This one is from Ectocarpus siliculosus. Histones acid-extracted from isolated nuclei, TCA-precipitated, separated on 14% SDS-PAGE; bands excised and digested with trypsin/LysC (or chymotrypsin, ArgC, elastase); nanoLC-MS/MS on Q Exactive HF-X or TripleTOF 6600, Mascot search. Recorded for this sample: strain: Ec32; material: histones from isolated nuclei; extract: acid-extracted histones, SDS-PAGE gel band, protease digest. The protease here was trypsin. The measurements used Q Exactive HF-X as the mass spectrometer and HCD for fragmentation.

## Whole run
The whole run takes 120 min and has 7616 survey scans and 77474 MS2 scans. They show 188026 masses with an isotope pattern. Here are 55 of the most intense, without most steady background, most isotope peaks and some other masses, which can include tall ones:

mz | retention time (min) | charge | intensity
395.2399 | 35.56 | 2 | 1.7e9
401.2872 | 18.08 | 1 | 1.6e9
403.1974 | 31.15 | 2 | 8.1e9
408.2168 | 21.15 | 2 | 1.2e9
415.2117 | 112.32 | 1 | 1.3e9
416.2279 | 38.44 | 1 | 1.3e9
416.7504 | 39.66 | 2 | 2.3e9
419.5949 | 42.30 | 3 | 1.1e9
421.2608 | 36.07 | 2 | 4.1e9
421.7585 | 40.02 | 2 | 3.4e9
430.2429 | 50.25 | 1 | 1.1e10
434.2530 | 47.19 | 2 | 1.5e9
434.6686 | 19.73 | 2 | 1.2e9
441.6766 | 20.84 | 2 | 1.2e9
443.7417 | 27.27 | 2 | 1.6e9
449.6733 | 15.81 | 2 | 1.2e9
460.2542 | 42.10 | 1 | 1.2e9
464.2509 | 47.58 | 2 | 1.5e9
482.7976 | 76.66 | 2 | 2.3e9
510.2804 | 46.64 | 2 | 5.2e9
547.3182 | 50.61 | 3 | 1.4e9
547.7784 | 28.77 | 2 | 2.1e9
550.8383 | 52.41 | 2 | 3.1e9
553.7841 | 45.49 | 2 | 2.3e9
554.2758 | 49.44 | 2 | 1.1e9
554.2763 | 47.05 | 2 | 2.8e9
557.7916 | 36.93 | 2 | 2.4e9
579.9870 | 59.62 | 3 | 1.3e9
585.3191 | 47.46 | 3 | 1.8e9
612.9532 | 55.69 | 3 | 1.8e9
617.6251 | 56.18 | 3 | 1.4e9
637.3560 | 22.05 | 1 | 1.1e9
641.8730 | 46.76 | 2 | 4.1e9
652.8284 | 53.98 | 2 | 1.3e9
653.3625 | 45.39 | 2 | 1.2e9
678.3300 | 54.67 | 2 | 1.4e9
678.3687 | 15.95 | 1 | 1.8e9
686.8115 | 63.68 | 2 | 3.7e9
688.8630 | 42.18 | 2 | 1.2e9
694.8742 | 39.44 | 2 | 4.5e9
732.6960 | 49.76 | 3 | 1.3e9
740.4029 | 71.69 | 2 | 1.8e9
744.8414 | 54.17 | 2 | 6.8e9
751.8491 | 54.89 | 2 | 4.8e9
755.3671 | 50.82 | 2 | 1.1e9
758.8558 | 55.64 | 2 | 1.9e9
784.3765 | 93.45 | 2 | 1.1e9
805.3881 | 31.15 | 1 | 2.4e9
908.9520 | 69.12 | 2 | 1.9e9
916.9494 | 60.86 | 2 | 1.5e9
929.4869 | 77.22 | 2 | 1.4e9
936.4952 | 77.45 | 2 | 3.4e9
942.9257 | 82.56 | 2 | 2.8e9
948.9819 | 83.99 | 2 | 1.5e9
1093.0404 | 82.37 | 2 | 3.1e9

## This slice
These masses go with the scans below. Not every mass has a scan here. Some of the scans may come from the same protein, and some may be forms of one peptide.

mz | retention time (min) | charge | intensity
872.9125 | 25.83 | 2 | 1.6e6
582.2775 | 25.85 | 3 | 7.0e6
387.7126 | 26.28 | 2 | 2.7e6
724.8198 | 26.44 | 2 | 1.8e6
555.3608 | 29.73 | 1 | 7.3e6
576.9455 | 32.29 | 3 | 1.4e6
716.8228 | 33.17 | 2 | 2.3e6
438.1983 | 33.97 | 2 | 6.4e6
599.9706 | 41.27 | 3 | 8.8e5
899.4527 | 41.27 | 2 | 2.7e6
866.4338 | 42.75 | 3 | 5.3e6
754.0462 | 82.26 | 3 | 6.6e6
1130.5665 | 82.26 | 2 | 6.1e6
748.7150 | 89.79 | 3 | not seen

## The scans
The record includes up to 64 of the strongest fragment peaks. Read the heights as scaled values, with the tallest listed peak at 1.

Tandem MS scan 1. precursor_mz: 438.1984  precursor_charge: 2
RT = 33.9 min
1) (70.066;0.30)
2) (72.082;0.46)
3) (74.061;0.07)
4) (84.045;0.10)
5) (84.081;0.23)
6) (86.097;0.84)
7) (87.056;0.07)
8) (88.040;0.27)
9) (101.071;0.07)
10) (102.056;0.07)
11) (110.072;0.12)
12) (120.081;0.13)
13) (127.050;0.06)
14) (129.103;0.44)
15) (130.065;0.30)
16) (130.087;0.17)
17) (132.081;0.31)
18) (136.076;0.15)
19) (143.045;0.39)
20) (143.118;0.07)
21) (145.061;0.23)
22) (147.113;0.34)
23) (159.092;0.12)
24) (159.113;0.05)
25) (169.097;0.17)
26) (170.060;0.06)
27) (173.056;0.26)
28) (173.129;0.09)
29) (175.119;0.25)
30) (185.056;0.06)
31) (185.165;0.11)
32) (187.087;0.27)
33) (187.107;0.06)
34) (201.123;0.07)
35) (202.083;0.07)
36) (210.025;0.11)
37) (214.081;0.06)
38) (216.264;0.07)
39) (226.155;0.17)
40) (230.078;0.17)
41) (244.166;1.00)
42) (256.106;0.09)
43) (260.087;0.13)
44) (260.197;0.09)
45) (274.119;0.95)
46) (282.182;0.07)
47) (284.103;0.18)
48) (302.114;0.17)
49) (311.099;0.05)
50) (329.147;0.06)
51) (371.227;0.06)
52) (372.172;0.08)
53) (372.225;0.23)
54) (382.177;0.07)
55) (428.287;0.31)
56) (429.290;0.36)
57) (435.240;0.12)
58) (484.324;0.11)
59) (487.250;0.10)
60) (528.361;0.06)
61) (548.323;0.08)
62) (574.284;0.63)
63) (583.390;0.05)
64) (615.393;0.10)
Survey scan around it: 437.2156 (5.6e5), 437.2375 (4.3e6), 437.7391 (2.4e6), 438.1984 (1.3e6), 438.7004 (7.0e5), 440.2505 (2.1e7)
Proposed sequence: DWSDGAPK (almost certain, 99%)
From: Alb3 homolog, thylakoidal inner membrane insertase (Alb3, D8LUC7)
Fragment annotation:
ion	m/z
y2	244.166
a2	274.119
y6	574.284
y1-H2O	129.103
y1	147.113
immonium P	70.066
a1	88.040
y4	372.225
immonium K-NH3	84.081
b2-H2O	284.103
b2	302.114
y1-NH3	130.087
y2-H2O	226.155
internal SDG	260.087
immonium W	159.092
y5	487.250
y7-NH3++	372.172

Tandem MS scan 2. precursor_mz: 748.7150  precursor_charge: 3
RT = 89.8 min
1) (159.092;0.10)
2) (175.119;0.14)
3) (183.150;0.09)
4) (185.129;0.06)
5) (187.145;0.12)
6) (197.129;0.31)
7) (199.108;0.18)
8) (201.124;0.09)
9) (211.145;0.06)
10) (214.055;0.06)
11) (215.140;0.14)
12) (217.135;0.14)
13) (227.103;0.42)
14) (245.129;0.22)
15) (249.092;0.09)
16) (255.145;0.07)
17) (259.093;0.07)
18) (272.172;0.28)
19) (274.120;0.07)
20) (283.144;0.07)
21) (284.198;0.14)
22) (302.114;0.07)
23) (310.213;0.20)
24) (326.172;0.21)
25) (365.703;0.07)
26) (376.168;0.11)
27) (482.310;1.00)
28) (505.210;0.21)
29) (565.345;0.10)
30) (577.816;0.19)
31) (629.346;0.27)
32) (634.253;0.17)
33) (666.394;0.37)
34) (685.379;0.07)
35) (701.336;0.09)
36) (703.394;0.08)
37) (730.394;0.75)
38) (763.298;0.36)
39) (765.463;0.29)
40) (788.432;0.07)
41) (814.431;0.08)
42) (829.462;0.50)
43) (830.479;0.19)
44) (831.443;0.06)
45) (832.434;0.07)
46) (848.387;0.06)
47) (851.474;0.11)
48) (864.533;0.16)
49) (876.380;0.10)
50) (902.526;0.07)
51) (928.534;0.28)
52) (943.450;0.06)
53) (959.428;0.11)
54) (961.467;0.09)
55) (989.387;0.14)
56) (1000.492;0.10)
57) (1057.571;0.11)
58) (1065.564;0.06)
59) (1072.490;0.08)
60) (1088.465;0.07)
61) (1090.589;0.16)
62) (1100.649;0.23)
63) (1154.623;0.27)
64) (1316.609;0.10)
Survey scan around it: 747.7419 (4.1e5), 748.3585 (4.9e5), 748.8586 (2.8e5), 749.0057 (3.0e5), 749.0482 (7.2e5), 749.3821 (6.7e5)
Proposed sequence: ITLPFMEEEPEVVTM[Oxidation]PIPR (almost certain, 99%)
From: Alb3 homolog, thylakoidal inner membrane insertase (Alb3, D8LUC7)
Fragment annotation:
ion	m/z
y4	482.310
y6	730.394
y7	829.462
internal EP	227.103
y6-CH4SO	666.394
internal PFMEEE	763.298
b2-H2O	197.129
y7-CH4SO	765.463
y2	272.172
y8	928.534
y5	629.346
y10	1154.623
internal PF	245.129
internal PFME	505.210
internal PEV	326.172
b3-H2O	310.213
y10++	577.816
internal EP-CO	199.108
internal PFMEE	634.253
y8-CH4SO	864.533
internal PF-CO	217.135
b2	215.140
y1	175.119
a2	187.145
y9	1057.571
internal PFM	376.168
y5-CH4SO	565.345
b11	1316.609
b8	961.467
internal VT	201.124
internal TM[Oxidation]	249.092
internal LP-CO	183.150
b6	703.394
y2-NH3	255.145
b6-H2O	685.379
internal EE	259.093
b7	832.434
y6++	365.703
internal LP	211.145
b8-H2O	943.450

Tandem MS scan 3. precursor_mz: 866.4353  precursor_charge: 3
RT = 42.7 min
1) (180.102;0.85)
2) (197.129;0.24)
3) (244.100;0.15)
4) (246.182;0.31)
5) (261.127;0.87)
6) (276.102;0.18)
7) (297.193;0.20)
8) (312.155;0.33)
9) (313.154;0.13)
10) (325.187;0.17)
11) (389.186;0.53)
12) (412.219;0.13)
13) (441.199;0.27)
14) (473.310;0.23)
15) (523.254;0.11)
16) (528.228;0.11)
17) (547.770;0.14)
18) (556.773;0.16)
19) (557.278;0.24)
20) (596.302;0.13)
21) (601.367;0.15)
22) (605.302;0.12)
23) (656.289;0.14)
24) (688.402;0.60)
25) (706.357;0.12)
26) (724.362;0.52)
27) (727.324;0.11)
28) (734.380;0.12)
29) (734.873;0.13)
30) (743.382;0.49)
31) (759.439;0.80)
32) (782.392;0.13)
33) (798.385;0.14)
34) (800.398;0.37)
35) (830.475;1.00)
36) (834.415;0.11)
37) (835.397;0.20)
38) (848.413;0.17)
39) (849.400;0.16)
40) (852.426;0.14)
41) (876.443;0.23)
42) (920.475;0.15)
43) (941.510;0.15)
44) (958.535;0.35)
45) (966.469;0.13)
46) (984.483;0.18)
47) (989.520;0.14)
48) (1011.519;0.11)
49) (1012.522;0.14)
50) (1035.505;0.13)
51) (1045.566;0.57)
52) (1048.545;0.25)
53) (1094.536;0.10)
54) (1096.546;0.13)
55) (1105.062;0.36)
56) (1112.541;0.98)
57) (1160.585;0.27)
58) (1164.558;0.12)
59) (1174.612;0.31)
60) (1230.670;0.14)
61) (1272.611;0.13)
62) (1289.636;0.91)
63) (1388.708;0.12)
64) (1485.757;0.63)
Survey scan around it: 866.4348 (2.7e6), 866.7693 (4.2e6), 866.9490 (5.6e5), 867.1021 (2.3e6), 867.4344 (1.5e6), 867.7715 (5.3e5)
Proposed sequence: IM[Oxidation]QPAKDPSQPVDESQAASQNIVK (almost certain, 99%)
From: Alb3 homolog, thylakoidal inner membrane insertase (Alb3, D8LUC7)
Fragment annotation:
ion	m/z
y8	830.475
b10	1112.541
y12	1289.636
b2	261.127
y7	759.439
y14	1485.757
y6	688.402
y10	1045.566
b3	389.186
y14++	743.382
b7	800.398
y21++	1105.062
y9	958.535
internal PVD	312.155
y2	246.182
y11	1174.612
y22-NH3++	1160.585
internal PVDE	441.199
b10-CH4SO	1048.545
b2-CH4SO	197.129
b5	557.278
y4	473.310
internal PAK	297.193
b9	984.483
internal M[Oxidation]Q	276.102
b3-CH4SO	325.187
b10++	556.773
y9-NH3	941.510
y5	601.367
b10-H2O++	547.770
internal PVDESQ	656.289
y14-NH3++	734.873
b9-H2O	966.469
b7-H2O	782.392
internal PAKD	412.219
y21-NH3++	1096.546
internal PSQ	313.154
y12-NH3	1272.611
b11-H2O++	596.302
y13	1388.708
b11++	605.302
y14-H2O++	734.380
internal PVDES	528.228
b10-H2O	1094.536

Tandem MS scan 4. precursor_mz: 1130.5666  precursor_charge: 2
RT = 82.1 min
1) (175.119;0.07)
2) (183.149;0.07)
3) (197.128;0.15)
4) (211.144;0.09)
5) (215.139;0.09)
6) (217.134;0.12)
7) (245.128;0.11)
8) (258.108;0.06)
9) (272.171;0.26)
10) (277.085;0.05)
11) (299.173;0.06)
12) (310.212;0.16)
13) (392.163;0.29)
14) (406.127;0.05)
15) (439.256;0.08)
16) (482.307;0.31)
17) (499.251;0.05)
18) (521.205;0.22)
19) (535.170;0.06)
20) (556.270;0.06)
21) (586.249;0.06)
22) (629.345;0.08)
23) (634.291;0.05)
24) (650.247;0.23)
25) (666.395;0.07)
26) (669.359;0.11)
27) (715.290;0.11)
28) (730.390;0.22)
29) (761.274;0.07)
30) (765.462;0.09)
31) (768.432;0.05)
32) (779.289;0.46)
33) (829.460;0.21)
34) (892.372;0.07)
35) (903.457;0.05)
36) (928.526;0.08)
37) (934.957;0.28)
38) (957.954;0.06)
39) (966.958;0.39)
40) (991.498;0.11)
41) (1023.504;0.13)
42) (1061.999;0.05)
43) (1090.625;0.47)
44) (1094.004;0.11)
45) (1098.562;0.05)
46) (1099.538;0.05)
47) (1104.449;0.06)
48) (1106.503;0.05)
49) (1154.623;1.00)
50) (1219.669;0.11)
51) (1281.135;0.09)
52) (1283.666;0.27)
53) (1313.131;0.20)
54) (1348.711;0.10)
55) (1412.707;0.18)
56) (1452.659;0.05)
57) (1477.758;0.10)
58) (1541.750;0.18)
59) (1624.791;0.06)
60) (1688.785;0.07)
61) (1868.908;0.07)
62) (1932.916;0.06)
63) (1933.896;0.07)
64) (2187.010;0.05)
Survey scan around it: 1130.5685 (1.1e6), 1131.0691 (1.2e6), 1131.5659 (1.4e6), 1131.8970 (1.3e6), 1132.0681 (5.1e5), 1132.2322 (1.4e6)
Against scan 2, the neutral mass is about 16.00 Da heavier. The peaks in common include scan 2's y1, y2, y4, y5, y6, y7, y8 and y10.
Proposed sequence: ITLPFM[Oxidation]EEEPEVVTM[Oxidation]PIPR (almost certain, 99%)
From: Alb3 homolog, thylakoidal inner membrane insertase (Alb3, D8LUC7)
Fragment annotation:
ion	m/z
y10	1154.623
y10-CH4SO	1090.625
internal PFM[Oxidation]EEE	779.289
y16++	966.958
y4	482.307
internal PFM[Oxidation]	392.163
y16-CH4SO++	934.957
y11	1283.666
y2	272.171
internal PFM[Oxidation]EE	650.247
y6	730.390
internal PFM[Oxidation]E	521.205
y7	829.460
y12	1412.707
y13	1541.750
b3-H2O	310.212
b2-H2O	197.128
y17++	1023.504
internal PF-CO	217.134
y11-CH4SO	1219.669
y17-CH4SO++	991.498
internal PF	245.128
y12-CH4SO	1348.711
y13-CH4SO	1477.758
y7-CH4SO	765.462
b2	215.139
internal LP	211.144
y5	629.345
y8	928.526
y16-CH4SO	1868.908
y1	175.119
y6-CH4SO	666.395
y14	1688.785
internal LP-CO	183.149
internal M[Oxidation]EEE	535.170
y14-CH4SO	1624.791
y16-H2O++	957.954
y16	1932.916
internal M[Oxidation]E	277.085
b9	1106.503
internal M[Oxidation]EE	406.127
p-CH4SO++	1098.562
Probable second peptide in the scan: AVQEAGLVPIVEPEILMDGDHNM[Oxidation]ATTAAVQEK [z=3] - b3 299.173, b5 499.251, b6 556.270, b7 669.359, y20 2187.010

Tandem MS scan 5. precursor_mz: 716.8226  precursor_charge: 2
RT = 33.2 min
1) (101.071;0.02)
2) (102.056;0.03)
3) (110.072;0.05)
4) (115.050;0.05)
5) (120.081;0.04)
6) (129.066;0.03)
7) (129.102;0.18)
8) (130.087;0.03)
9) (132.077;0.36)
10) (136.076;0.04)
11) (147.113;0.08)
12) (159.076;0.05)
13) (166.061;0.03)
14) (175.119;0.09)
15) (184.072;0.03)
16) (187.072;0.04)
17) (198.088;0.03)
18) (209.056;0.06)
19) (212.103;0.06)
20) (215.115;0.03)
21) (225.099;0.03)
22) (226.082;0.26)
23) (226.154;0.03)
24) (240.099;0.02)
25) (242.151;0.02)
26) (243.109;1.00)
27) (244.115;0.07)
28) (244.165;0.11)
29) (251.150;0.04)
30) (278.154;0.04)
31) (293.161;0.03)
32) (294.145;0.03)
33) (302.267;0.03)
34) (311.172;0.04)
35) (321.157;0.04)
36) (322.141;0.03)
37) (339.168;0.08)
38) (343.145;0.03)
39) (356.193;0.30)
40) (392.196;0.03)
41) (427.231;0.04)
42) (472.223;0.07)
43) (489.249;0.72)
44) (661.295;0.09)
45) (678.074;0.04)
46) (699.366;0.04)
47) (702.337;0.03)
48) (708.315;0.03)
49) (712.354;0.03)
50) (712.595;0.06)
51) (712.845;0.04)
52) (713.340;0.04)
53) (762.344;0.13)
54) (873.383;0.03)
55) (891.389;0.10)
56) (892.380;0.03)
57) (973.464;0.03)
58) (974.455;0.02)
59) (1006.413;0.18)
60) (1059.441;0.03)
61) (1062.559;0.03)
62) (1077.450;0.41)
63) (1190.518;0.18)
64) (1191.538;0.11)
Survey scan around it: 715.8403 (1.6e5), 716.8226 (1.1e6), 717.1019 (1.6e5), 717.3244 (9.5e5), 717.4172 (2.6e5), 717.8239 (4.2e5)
Proposed sequence: NQIADETGDPNMK (almost certain, 99%)
From: Alb3 homolog, thylakoidal inner membrane insertase (Alb3, D8LUC7)
Fragment annotation:
ion	m/z
b2	243.109
y4	489.249
y10	1077.450
b3	356.193
b2-NH3	226.082
y9	1006.413
y1-H2O	129.102
y7	762.344
y8	891.389
y6	661.295
y1	147.113
b3-NH3	339.168
y4-NH3	472.223
internal PN	212.103
internal TG	159.076
y2	278.154
internal AD	187.072
b4	427.231
y8-H2O	873.383
a2	215.115
y1-NH3	130.087
y3	392.196
immonium E	102.056
p-NH3++	708.315
b2-H2O	225.099
internal PNM	343.145
y10-H2O	1059.441
internal QI	242.151
immonium Q	101.071

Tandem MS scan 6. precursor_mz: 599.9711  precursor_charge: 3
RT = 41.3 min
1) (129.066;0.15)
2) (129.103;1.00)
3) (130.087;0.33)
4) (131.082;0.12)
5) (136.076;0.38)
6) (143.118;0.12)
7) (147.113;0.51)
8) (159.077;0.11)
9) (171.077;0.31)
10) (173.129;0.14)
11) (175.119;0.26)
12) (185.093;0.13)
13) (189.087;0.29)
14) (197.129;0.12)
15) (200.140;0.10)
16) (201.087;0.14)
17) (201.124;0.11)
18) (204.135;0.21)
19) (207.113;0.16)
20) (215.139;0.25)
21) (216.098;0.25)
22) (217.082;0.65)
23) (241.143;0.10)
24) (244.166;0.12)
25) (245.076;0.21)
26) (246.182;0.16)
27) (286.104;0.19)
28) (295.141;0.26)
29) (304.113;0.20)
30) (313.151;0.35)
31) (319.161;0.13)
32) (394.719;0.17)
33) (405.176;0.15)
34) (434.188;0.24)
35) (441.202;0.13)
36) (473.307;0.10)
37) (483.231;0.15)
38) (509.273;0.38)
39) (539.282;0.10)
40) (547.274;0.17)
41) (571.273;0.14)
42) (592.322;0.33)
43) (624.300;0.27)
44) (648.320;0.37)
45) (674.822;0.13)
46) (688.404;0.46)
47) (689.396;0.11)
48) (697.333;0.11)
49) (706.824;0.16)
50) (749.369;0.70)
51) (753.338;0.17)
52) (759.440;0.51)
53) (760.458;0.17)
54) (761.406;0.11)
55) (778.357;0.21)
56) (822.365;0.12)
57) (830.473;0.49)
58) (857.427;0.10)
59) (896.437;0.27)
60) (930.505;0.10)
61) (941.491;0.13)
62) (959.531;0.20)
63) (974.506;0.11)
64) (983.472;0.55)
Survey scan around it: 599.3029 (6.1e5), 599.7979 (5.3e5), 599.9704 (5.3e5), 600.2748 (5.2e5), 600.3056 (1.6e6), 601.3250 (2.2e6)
Against scan 3, this peptide measures about 799.39 Da lighter. Shared peaks include scan 3's y2, y4, y6, y7 and y8. Moved by the same mass: that scan's b9 to 185.093 (b2 here), b10 to 313.151 (b3 here).
Proposed sequence: PSQPVDESQAASQNIVK (almost certain, 99%)
From: Alb3 homolog, thylakoidal inner membrane insertase (Alb3, D8LUC7)
Fragment annotation:
ion	m/z
y1-H2O	129.103
y7	759.440
y1	147.113
y8	830.473
y6	688.404
b5	509.273
b3	313.151
y1-NH3	130.087
b6	624.300
b3-H2O	295.141
b7	753.338
y2	246.182
b2	185.093
internal PVDE	441.202
b8-H2O	822.365
y4	473.307

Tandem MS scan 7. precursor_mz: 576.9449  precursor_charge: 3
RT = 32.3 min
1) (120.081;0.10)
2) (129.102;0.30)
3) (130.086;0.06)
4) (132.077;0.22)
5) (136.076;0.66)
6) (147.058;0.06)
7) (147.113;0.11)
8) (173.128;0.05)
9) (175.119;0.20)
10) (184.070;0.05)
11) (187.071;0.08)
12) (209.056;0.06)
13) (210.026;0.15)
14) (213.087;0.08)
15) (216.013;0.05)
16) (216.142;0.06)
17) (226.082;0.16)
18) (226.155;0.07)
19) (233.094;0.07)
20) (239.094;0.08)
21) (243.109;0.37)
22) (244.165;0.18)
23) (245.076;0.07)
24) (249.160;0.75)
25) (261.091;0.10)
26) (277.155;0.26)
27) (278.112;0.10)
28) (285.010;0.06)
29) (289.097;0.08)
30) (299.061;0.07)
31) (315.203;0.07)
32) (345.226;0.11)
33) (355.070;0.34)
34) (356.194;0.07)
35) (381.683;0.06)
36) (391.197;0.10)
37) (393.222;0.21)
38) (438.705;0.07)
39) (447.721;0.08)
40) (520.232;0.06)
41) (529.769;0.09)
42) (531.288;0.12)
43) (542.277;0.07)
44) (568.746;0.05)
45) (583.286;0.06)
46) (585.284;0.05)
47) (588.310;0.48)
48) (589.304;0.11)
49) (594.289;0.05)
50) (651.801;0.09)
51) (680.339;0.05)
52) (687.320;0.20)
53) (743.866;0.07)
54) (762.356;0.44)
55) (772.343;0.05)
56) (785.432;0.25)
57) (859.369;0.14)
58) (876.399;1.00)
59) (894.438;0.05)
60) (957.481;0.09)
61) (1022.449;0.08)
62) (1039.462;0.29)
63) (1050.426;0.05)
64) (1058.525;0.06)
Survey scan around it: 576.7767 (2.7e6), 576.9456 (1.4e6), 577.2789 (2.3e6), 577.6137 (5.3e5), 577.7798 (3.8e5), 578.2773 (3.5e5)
Relative to scan 5, the neutral mass is about 296.18 Da heavier. Recurring here: that scan's b2, b3 and y1. Shifted by that mass: scan 5's y4 to 785.432 (y7 here), y6 to 957.481 (y9 here), y7 to 1058.525 (y10 here).
Proposed sequence: NQIADETGDPNMKAPK (almost certain, 99%)
From: Alb3 homolog, thylakoidal inner membrane insertase (Alb3, D8LUC7)
Fragment annotation:
ion	m/z
b2	243.109
y1-H2O	129.102
y7	785.432
y7++	393.222
y13++	687.320
y2	244.165
b2-NH3	226.082
y1	147.113
y10++	529.769
y12++	651.801
y9	957.481
y2-H2O	226.155
y14++	743.866
b3	356.194
internal PNMKA	542.277
y3	315.203
y10	1058.525
y1-NH3	130.086
b7	772.343
y11++	594.289
y11-H2O++	585.284

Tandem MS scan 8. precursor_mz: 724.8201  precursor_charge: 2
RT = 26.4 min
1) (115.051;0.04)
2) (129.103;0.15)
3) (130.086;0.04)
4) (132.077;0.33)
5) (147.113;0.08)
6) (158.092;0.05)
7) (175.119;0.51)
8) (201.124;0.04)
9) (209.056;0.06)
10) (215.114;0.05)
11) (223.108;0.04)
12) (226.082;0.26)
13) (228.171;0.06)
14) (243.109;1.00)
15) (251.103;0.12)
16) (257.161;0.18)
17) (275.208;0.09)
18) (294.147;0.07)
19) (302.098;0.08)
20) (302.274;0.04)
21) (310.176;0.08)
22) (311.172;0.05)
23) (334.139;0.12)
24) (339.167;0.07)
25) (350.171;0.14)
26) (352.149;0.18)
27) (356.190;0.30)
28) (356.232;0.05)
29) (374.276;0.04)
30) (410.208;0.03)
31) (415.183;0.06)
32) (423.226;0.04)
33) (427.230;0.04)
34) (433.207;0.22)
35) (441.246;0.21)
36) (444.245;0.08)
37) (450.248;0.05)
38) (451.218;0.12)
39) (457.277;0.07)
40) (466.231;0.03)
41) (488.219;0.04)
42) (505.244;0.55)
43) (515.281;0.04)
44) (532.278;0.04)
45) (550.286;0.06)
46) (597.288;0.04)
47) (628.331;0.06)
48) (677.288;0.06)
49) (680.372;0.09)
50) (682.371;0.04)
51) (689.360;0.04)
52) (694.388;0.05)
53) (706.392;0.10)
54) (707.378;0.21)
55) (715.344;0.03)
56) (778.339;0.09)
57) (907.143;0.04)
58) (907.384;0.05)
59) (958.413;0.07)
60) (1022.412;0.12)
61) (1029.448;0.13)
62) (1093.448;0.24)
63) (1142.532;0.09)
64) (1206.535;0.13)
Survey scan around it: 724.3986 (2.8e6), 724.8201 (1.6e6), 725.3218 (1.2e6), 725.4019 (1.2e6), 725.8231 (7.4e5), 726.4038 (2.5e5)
Against scan 5, the neutral mass is about 16.00 Da heavier. The peaks in common include that scan's b2, b3, b4 and y1. Shifted by that mass: that scan's y2 to 294.147, y4 to 505.244, y6 to 677.288, y7 to 778.339, y8 to 907.384.
Proposed sequence: NQIADETGDPNM[Oxidation]K (almost certain, 99%)
From: Alb3 homolog, thylakoidal inner membrane insertase (Alb3, D8LUC7)
Fragment annotation:
ion	m/z
b2	243.109
y4	505.244
b3	356.190
b2-NH3	226.082
y10	1093.448
y4-CH4SO	441.246
y1-H2O	129.103
y10-CH4SO	1029.448
y11	1206.535
y9	1022.412
y11-CH4SO	1142.532
y7	778.339
y1	147.113
y2	294.147
b3-NH3	339.167
y9-CH4SO	958.413
y6	677.288
a2	215.114
y8	907.384
y4-NH3	488.219
y1-NH3	130.086
b4	427.230
b4-NH3	410.208

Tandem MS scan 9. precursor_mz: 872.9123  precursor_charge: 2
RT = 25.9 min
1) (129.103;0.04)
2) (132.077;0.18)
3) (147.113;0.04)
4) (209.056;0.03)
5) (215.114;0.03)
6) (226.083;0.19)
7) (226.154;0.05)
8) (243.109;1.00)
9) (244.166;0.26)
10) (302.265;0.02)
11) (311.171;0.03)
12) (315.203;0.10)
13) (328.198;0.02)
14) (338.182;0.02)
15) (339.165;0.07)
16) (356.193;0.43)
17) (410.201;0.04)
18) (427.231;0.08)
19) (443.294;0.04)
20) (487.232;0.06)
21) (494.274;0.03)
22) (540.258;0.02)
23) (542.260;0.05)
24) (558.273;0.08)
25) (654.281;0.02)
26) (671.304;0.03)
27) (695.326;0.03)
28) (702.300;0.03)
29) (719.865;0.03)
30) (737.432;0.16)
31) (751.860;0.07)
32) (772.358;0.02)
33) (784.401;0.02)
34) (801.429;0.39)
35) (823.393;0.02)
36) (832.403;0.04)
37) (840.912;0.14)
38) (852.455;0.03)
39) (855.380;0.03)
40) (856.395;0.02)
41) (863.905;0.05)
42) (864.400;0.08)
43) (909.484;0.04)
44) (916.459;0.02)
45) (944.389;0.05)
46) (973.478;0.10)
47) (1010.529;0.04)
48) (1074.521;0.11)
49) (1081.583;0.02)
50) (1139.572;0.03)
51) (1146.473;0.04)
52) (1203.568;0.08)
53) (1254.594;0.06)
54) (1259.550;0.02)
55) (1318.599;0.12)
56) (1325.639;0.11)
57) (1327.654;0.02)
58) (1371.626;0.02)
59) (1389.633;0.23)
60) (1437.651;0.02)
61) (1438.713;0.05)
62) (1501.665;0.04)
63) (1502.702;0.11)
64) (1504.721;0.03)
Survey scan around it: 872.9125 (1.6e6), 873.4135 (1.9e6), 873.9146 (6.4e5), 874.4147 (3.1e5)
Compared with scan 7, this peptide measures about 16.00 Da heavier. Recurring here: scan 7's b2, b3, b7, y1, y2 and y3. Moved by the same mass, divided by the ion's charge: that scan's y7 to 801.429, y9 to 973.478, y10 to 1074.521, y13++ to 695.326, y14++ to 751.860.
Proposed sequence: NQIADETGDPNM[Oxidation]KAPK (almost certain, 99%)
From: Alb3 homolog, thylakoidal inner membrane insertase (Alb3, D8LUC7)
Fragment annotation:
ion	m/z
b2	243.109
b3	356.193
y7	801.429
y2	244.166
y13	1389.633
b2-NH3	226.083
y7-CH4SO	737.432
p-CH4SO++	840.912
y12	1318.599
y13-CH4SO	1325.639
y10	1074.521
y14	1502.702
y3	315.203
y9	973.478
internal PNM[Oxidation]KA	558.273
p-NH3++	864.400
y11	1203.568
b4	427.231
y14++	751.860
b3-NH3	339.165
y12-CH4SO	1254.594
internal PNM[Oxidation]K	487.232
y2-H2O	226.154
y14-CH4SO	1438.713
b5	542.260
b9	944.389
p-H2O++	863.905
b14	1501.665
y1-H2O	129.103
y10-CH4SO	1010.529
b4-NH3	410.201
y1	147.113
y4	443.294
y9-CH4SO	909.484
b6	671.304
y13++	695.326
y14-CH4SO++	719.865
y8-CH4SO	852.455
a2	215.114
y11-CH4SO	1139.572
a3	328.198
b7	772.358
y7-NH3	784.401
b6-NH3	654.281
y13-H2O	1371.626
b3-H2O	338.182
y8	916.459

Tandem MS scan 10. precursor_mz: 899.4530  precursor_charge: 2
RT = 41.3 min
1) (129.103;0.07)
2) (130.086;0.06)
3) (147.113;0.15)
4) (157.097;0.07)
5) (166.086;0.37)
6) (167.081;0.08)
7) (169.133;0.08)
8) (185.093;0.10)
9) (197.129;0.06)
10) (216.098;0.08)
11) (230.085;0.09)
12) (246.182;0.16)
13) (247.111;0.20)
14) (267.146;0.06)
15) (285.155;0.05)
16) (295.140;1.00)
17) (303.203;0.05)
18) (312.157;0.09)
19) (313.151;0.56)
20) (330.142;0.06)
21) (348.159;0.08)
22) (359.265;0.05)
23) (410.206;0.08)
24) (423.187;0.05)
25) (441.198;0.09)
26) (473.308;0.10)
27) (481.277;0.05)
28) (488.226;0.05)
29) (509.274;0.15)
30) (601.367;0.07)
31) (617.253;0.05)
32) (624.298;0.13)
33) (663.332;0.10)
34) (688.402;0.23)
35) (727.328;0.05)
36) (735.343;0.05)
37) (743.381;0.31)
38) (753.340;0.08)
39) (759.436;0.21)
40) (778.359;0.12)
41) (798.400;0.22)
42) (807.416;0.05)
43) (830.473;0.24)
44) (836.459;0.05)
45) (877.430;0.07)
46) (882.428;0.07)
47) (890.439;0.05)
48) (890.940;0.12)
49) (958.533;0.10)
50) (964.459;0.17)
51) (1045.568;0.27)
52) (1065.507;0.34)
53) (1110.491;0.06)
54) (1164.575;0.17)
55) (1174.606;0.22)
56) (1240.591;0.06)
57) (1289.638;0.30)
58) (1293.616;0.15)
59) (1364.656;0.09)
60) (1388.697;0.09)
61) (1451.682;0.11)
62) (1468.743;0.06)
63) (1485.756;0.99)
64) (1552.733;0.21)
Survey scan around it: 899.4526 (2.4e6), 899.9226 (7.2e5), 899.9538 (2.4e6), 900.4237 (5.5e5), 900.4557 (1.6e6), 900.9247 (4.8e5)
The same neutral mass as scan 6, at another charge and at about the same time. Shared peaks include scan 6's b6, b7, y1, y2, y4, y6, y7 and y8.
Proposed sequence: PSQPVDESQAASQNIVK (almost certain, 99%)
From: Alb3 homolog, thylakoidal inner membrane insertase (Alb3, D8LUC7)
Fragment annotation:
ion	m/z
b3-H2O	295.140
y14	1485.756
b3	313.151
y14++	743.381
y12	1289.638
y10	1045.568
y8	830.473
y6	688.402
y15-H2O++	798.400
y11	1174.606
y7	759.436
b15	1552.733
y2	246.182
y1	147.113
b5	509.274
b6	624.298
p-NH3++	890.940
y4	473.308
y9	958.533
b2	185.093
y13	1388.697
internal PVDE	441.198
internal PVD	312.157
internal SQ	216.098
internal PV-CO	169.133
b2-H2O	167.081
b4	410.206
b7	753.340
a2	157.097
y1-H2O	129.103
y5	601.367
y14-NH3	1468.743
internal PV	197.129
internal SQN	330.142
y1-NH3	130.086
b11	1110.491
a5	481.277
a3	285.155
p-H2O++	890.439
y3	359.265
y15++	807.416

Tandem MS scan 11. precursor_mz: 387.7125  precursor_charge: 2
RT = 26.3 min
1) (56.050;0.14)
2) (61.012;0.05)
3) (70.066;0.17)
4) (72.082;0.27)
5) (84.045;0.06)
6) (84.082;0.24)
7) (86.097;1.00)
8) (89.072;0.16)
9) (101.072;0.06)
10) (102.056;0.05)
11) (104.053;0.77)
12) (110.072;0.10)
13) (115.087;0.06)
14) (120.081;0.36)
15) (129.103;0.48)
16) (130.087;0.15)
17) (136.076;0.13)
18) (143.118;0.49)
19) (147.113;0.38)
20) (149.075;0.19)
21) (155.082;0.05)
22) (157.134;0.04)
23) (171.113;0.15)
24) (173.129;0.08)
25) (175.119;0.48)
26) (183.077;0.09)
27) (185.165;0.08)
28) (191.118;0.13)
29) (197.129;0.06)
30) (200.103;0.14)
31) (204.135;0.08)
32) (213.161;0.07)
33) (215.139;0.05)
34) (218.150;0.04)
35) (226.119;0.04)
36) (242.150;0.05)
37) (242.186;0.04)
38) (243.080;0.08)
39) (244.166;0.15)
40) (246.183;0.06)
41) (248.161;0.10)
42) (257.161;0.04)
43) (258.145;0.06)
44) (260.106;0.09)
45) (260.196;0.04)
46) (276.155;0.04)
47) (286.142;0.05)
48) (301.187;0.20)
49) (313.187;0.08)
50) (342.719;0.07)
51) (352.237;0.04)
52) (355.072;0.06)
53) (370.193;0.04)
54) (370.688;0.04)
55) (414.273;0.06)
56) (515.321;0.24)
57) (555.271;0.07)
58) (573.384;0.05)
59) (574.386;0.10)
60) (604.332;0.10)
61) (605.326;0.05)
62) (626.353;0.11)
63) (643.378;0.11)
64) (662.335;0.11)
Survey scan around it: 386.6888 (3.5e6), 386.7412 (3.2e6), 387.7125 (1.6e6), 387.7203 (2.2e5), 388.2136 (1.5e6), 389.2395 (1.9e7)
Proposed sequence: MQTLGPK (almost certain, 99%)
From: Alb3 homolog, thylakoidal inner membrane insertase (Alb3, D8LUC7)
Fragment annotation:
ion	m/z
immonium L/I	86.097
immonium M	104.053
y1-H2O	129.103
y1	147.113
immonium K-NH3	84.082
y5	515.321
y3	301.187
immonium P	70.066
y2	244.166
y1-NH3	130.087
y6	643.378
y6-NH3	626.353
b2	260.106
y6-H2O++	313.187
b2-NH3	243.080
y4	414.273
immonium Q-NH3	84.045
immonium Q	101.072

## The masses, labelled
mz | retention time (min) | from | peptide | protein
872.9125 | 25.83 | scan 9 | NQIADETGDPNM[Oxidation]KAPK | Alb3
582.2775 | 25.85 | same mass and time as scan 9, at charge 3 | NQIADETGDPNM[Oxidation]KAPK | Alb3
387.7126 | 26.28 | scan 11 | MQTLGPK | Alb3
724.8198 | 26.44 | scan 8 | NQIADETGDPNM[Oxidation]K | Alb3
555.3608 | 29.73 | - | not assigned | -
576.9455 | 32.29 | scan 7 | NQIADETGDPNMKAPK | Alb3
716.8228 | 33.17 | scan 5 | NQIADETGDPNMK | Alb3
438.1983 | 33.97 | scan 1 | DWSDGAPK | Alb3
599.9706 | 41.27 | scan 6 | PSQPVDESQAASQNIVK | Alb3
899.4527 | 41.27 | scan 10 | PSQPVDESQAASQNIVK | Alb3
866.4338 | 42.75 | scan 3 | IM[Oxidation]QPAKDPSQPVDESQAASQNIVK | Alb3
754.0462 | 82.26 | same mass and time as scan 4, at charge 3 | ITLPFM[Oxidation]EEEPEVVTM[Oxidation]PIPR | Alb3
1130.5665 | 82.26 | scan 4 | ITLPFM[Oxidation]EEEPEVVTM[Oxidation]PIPR | Alb3
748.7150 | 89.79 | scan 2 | ITLPFMEEEPEVVTM[Oxidation]PIPR | Alb3

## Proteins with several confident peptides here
- Scans 1, 2, 3, 4, 5, 6, 7, 8, 9, 10 and 11: 7 peptides of Alb3 homolog, thylakoidal inner membrane insertase (Alb3, D8LUC7). These scans cover residues 165-171, 259-266, 292-315 and 352-386 of its 449 residues.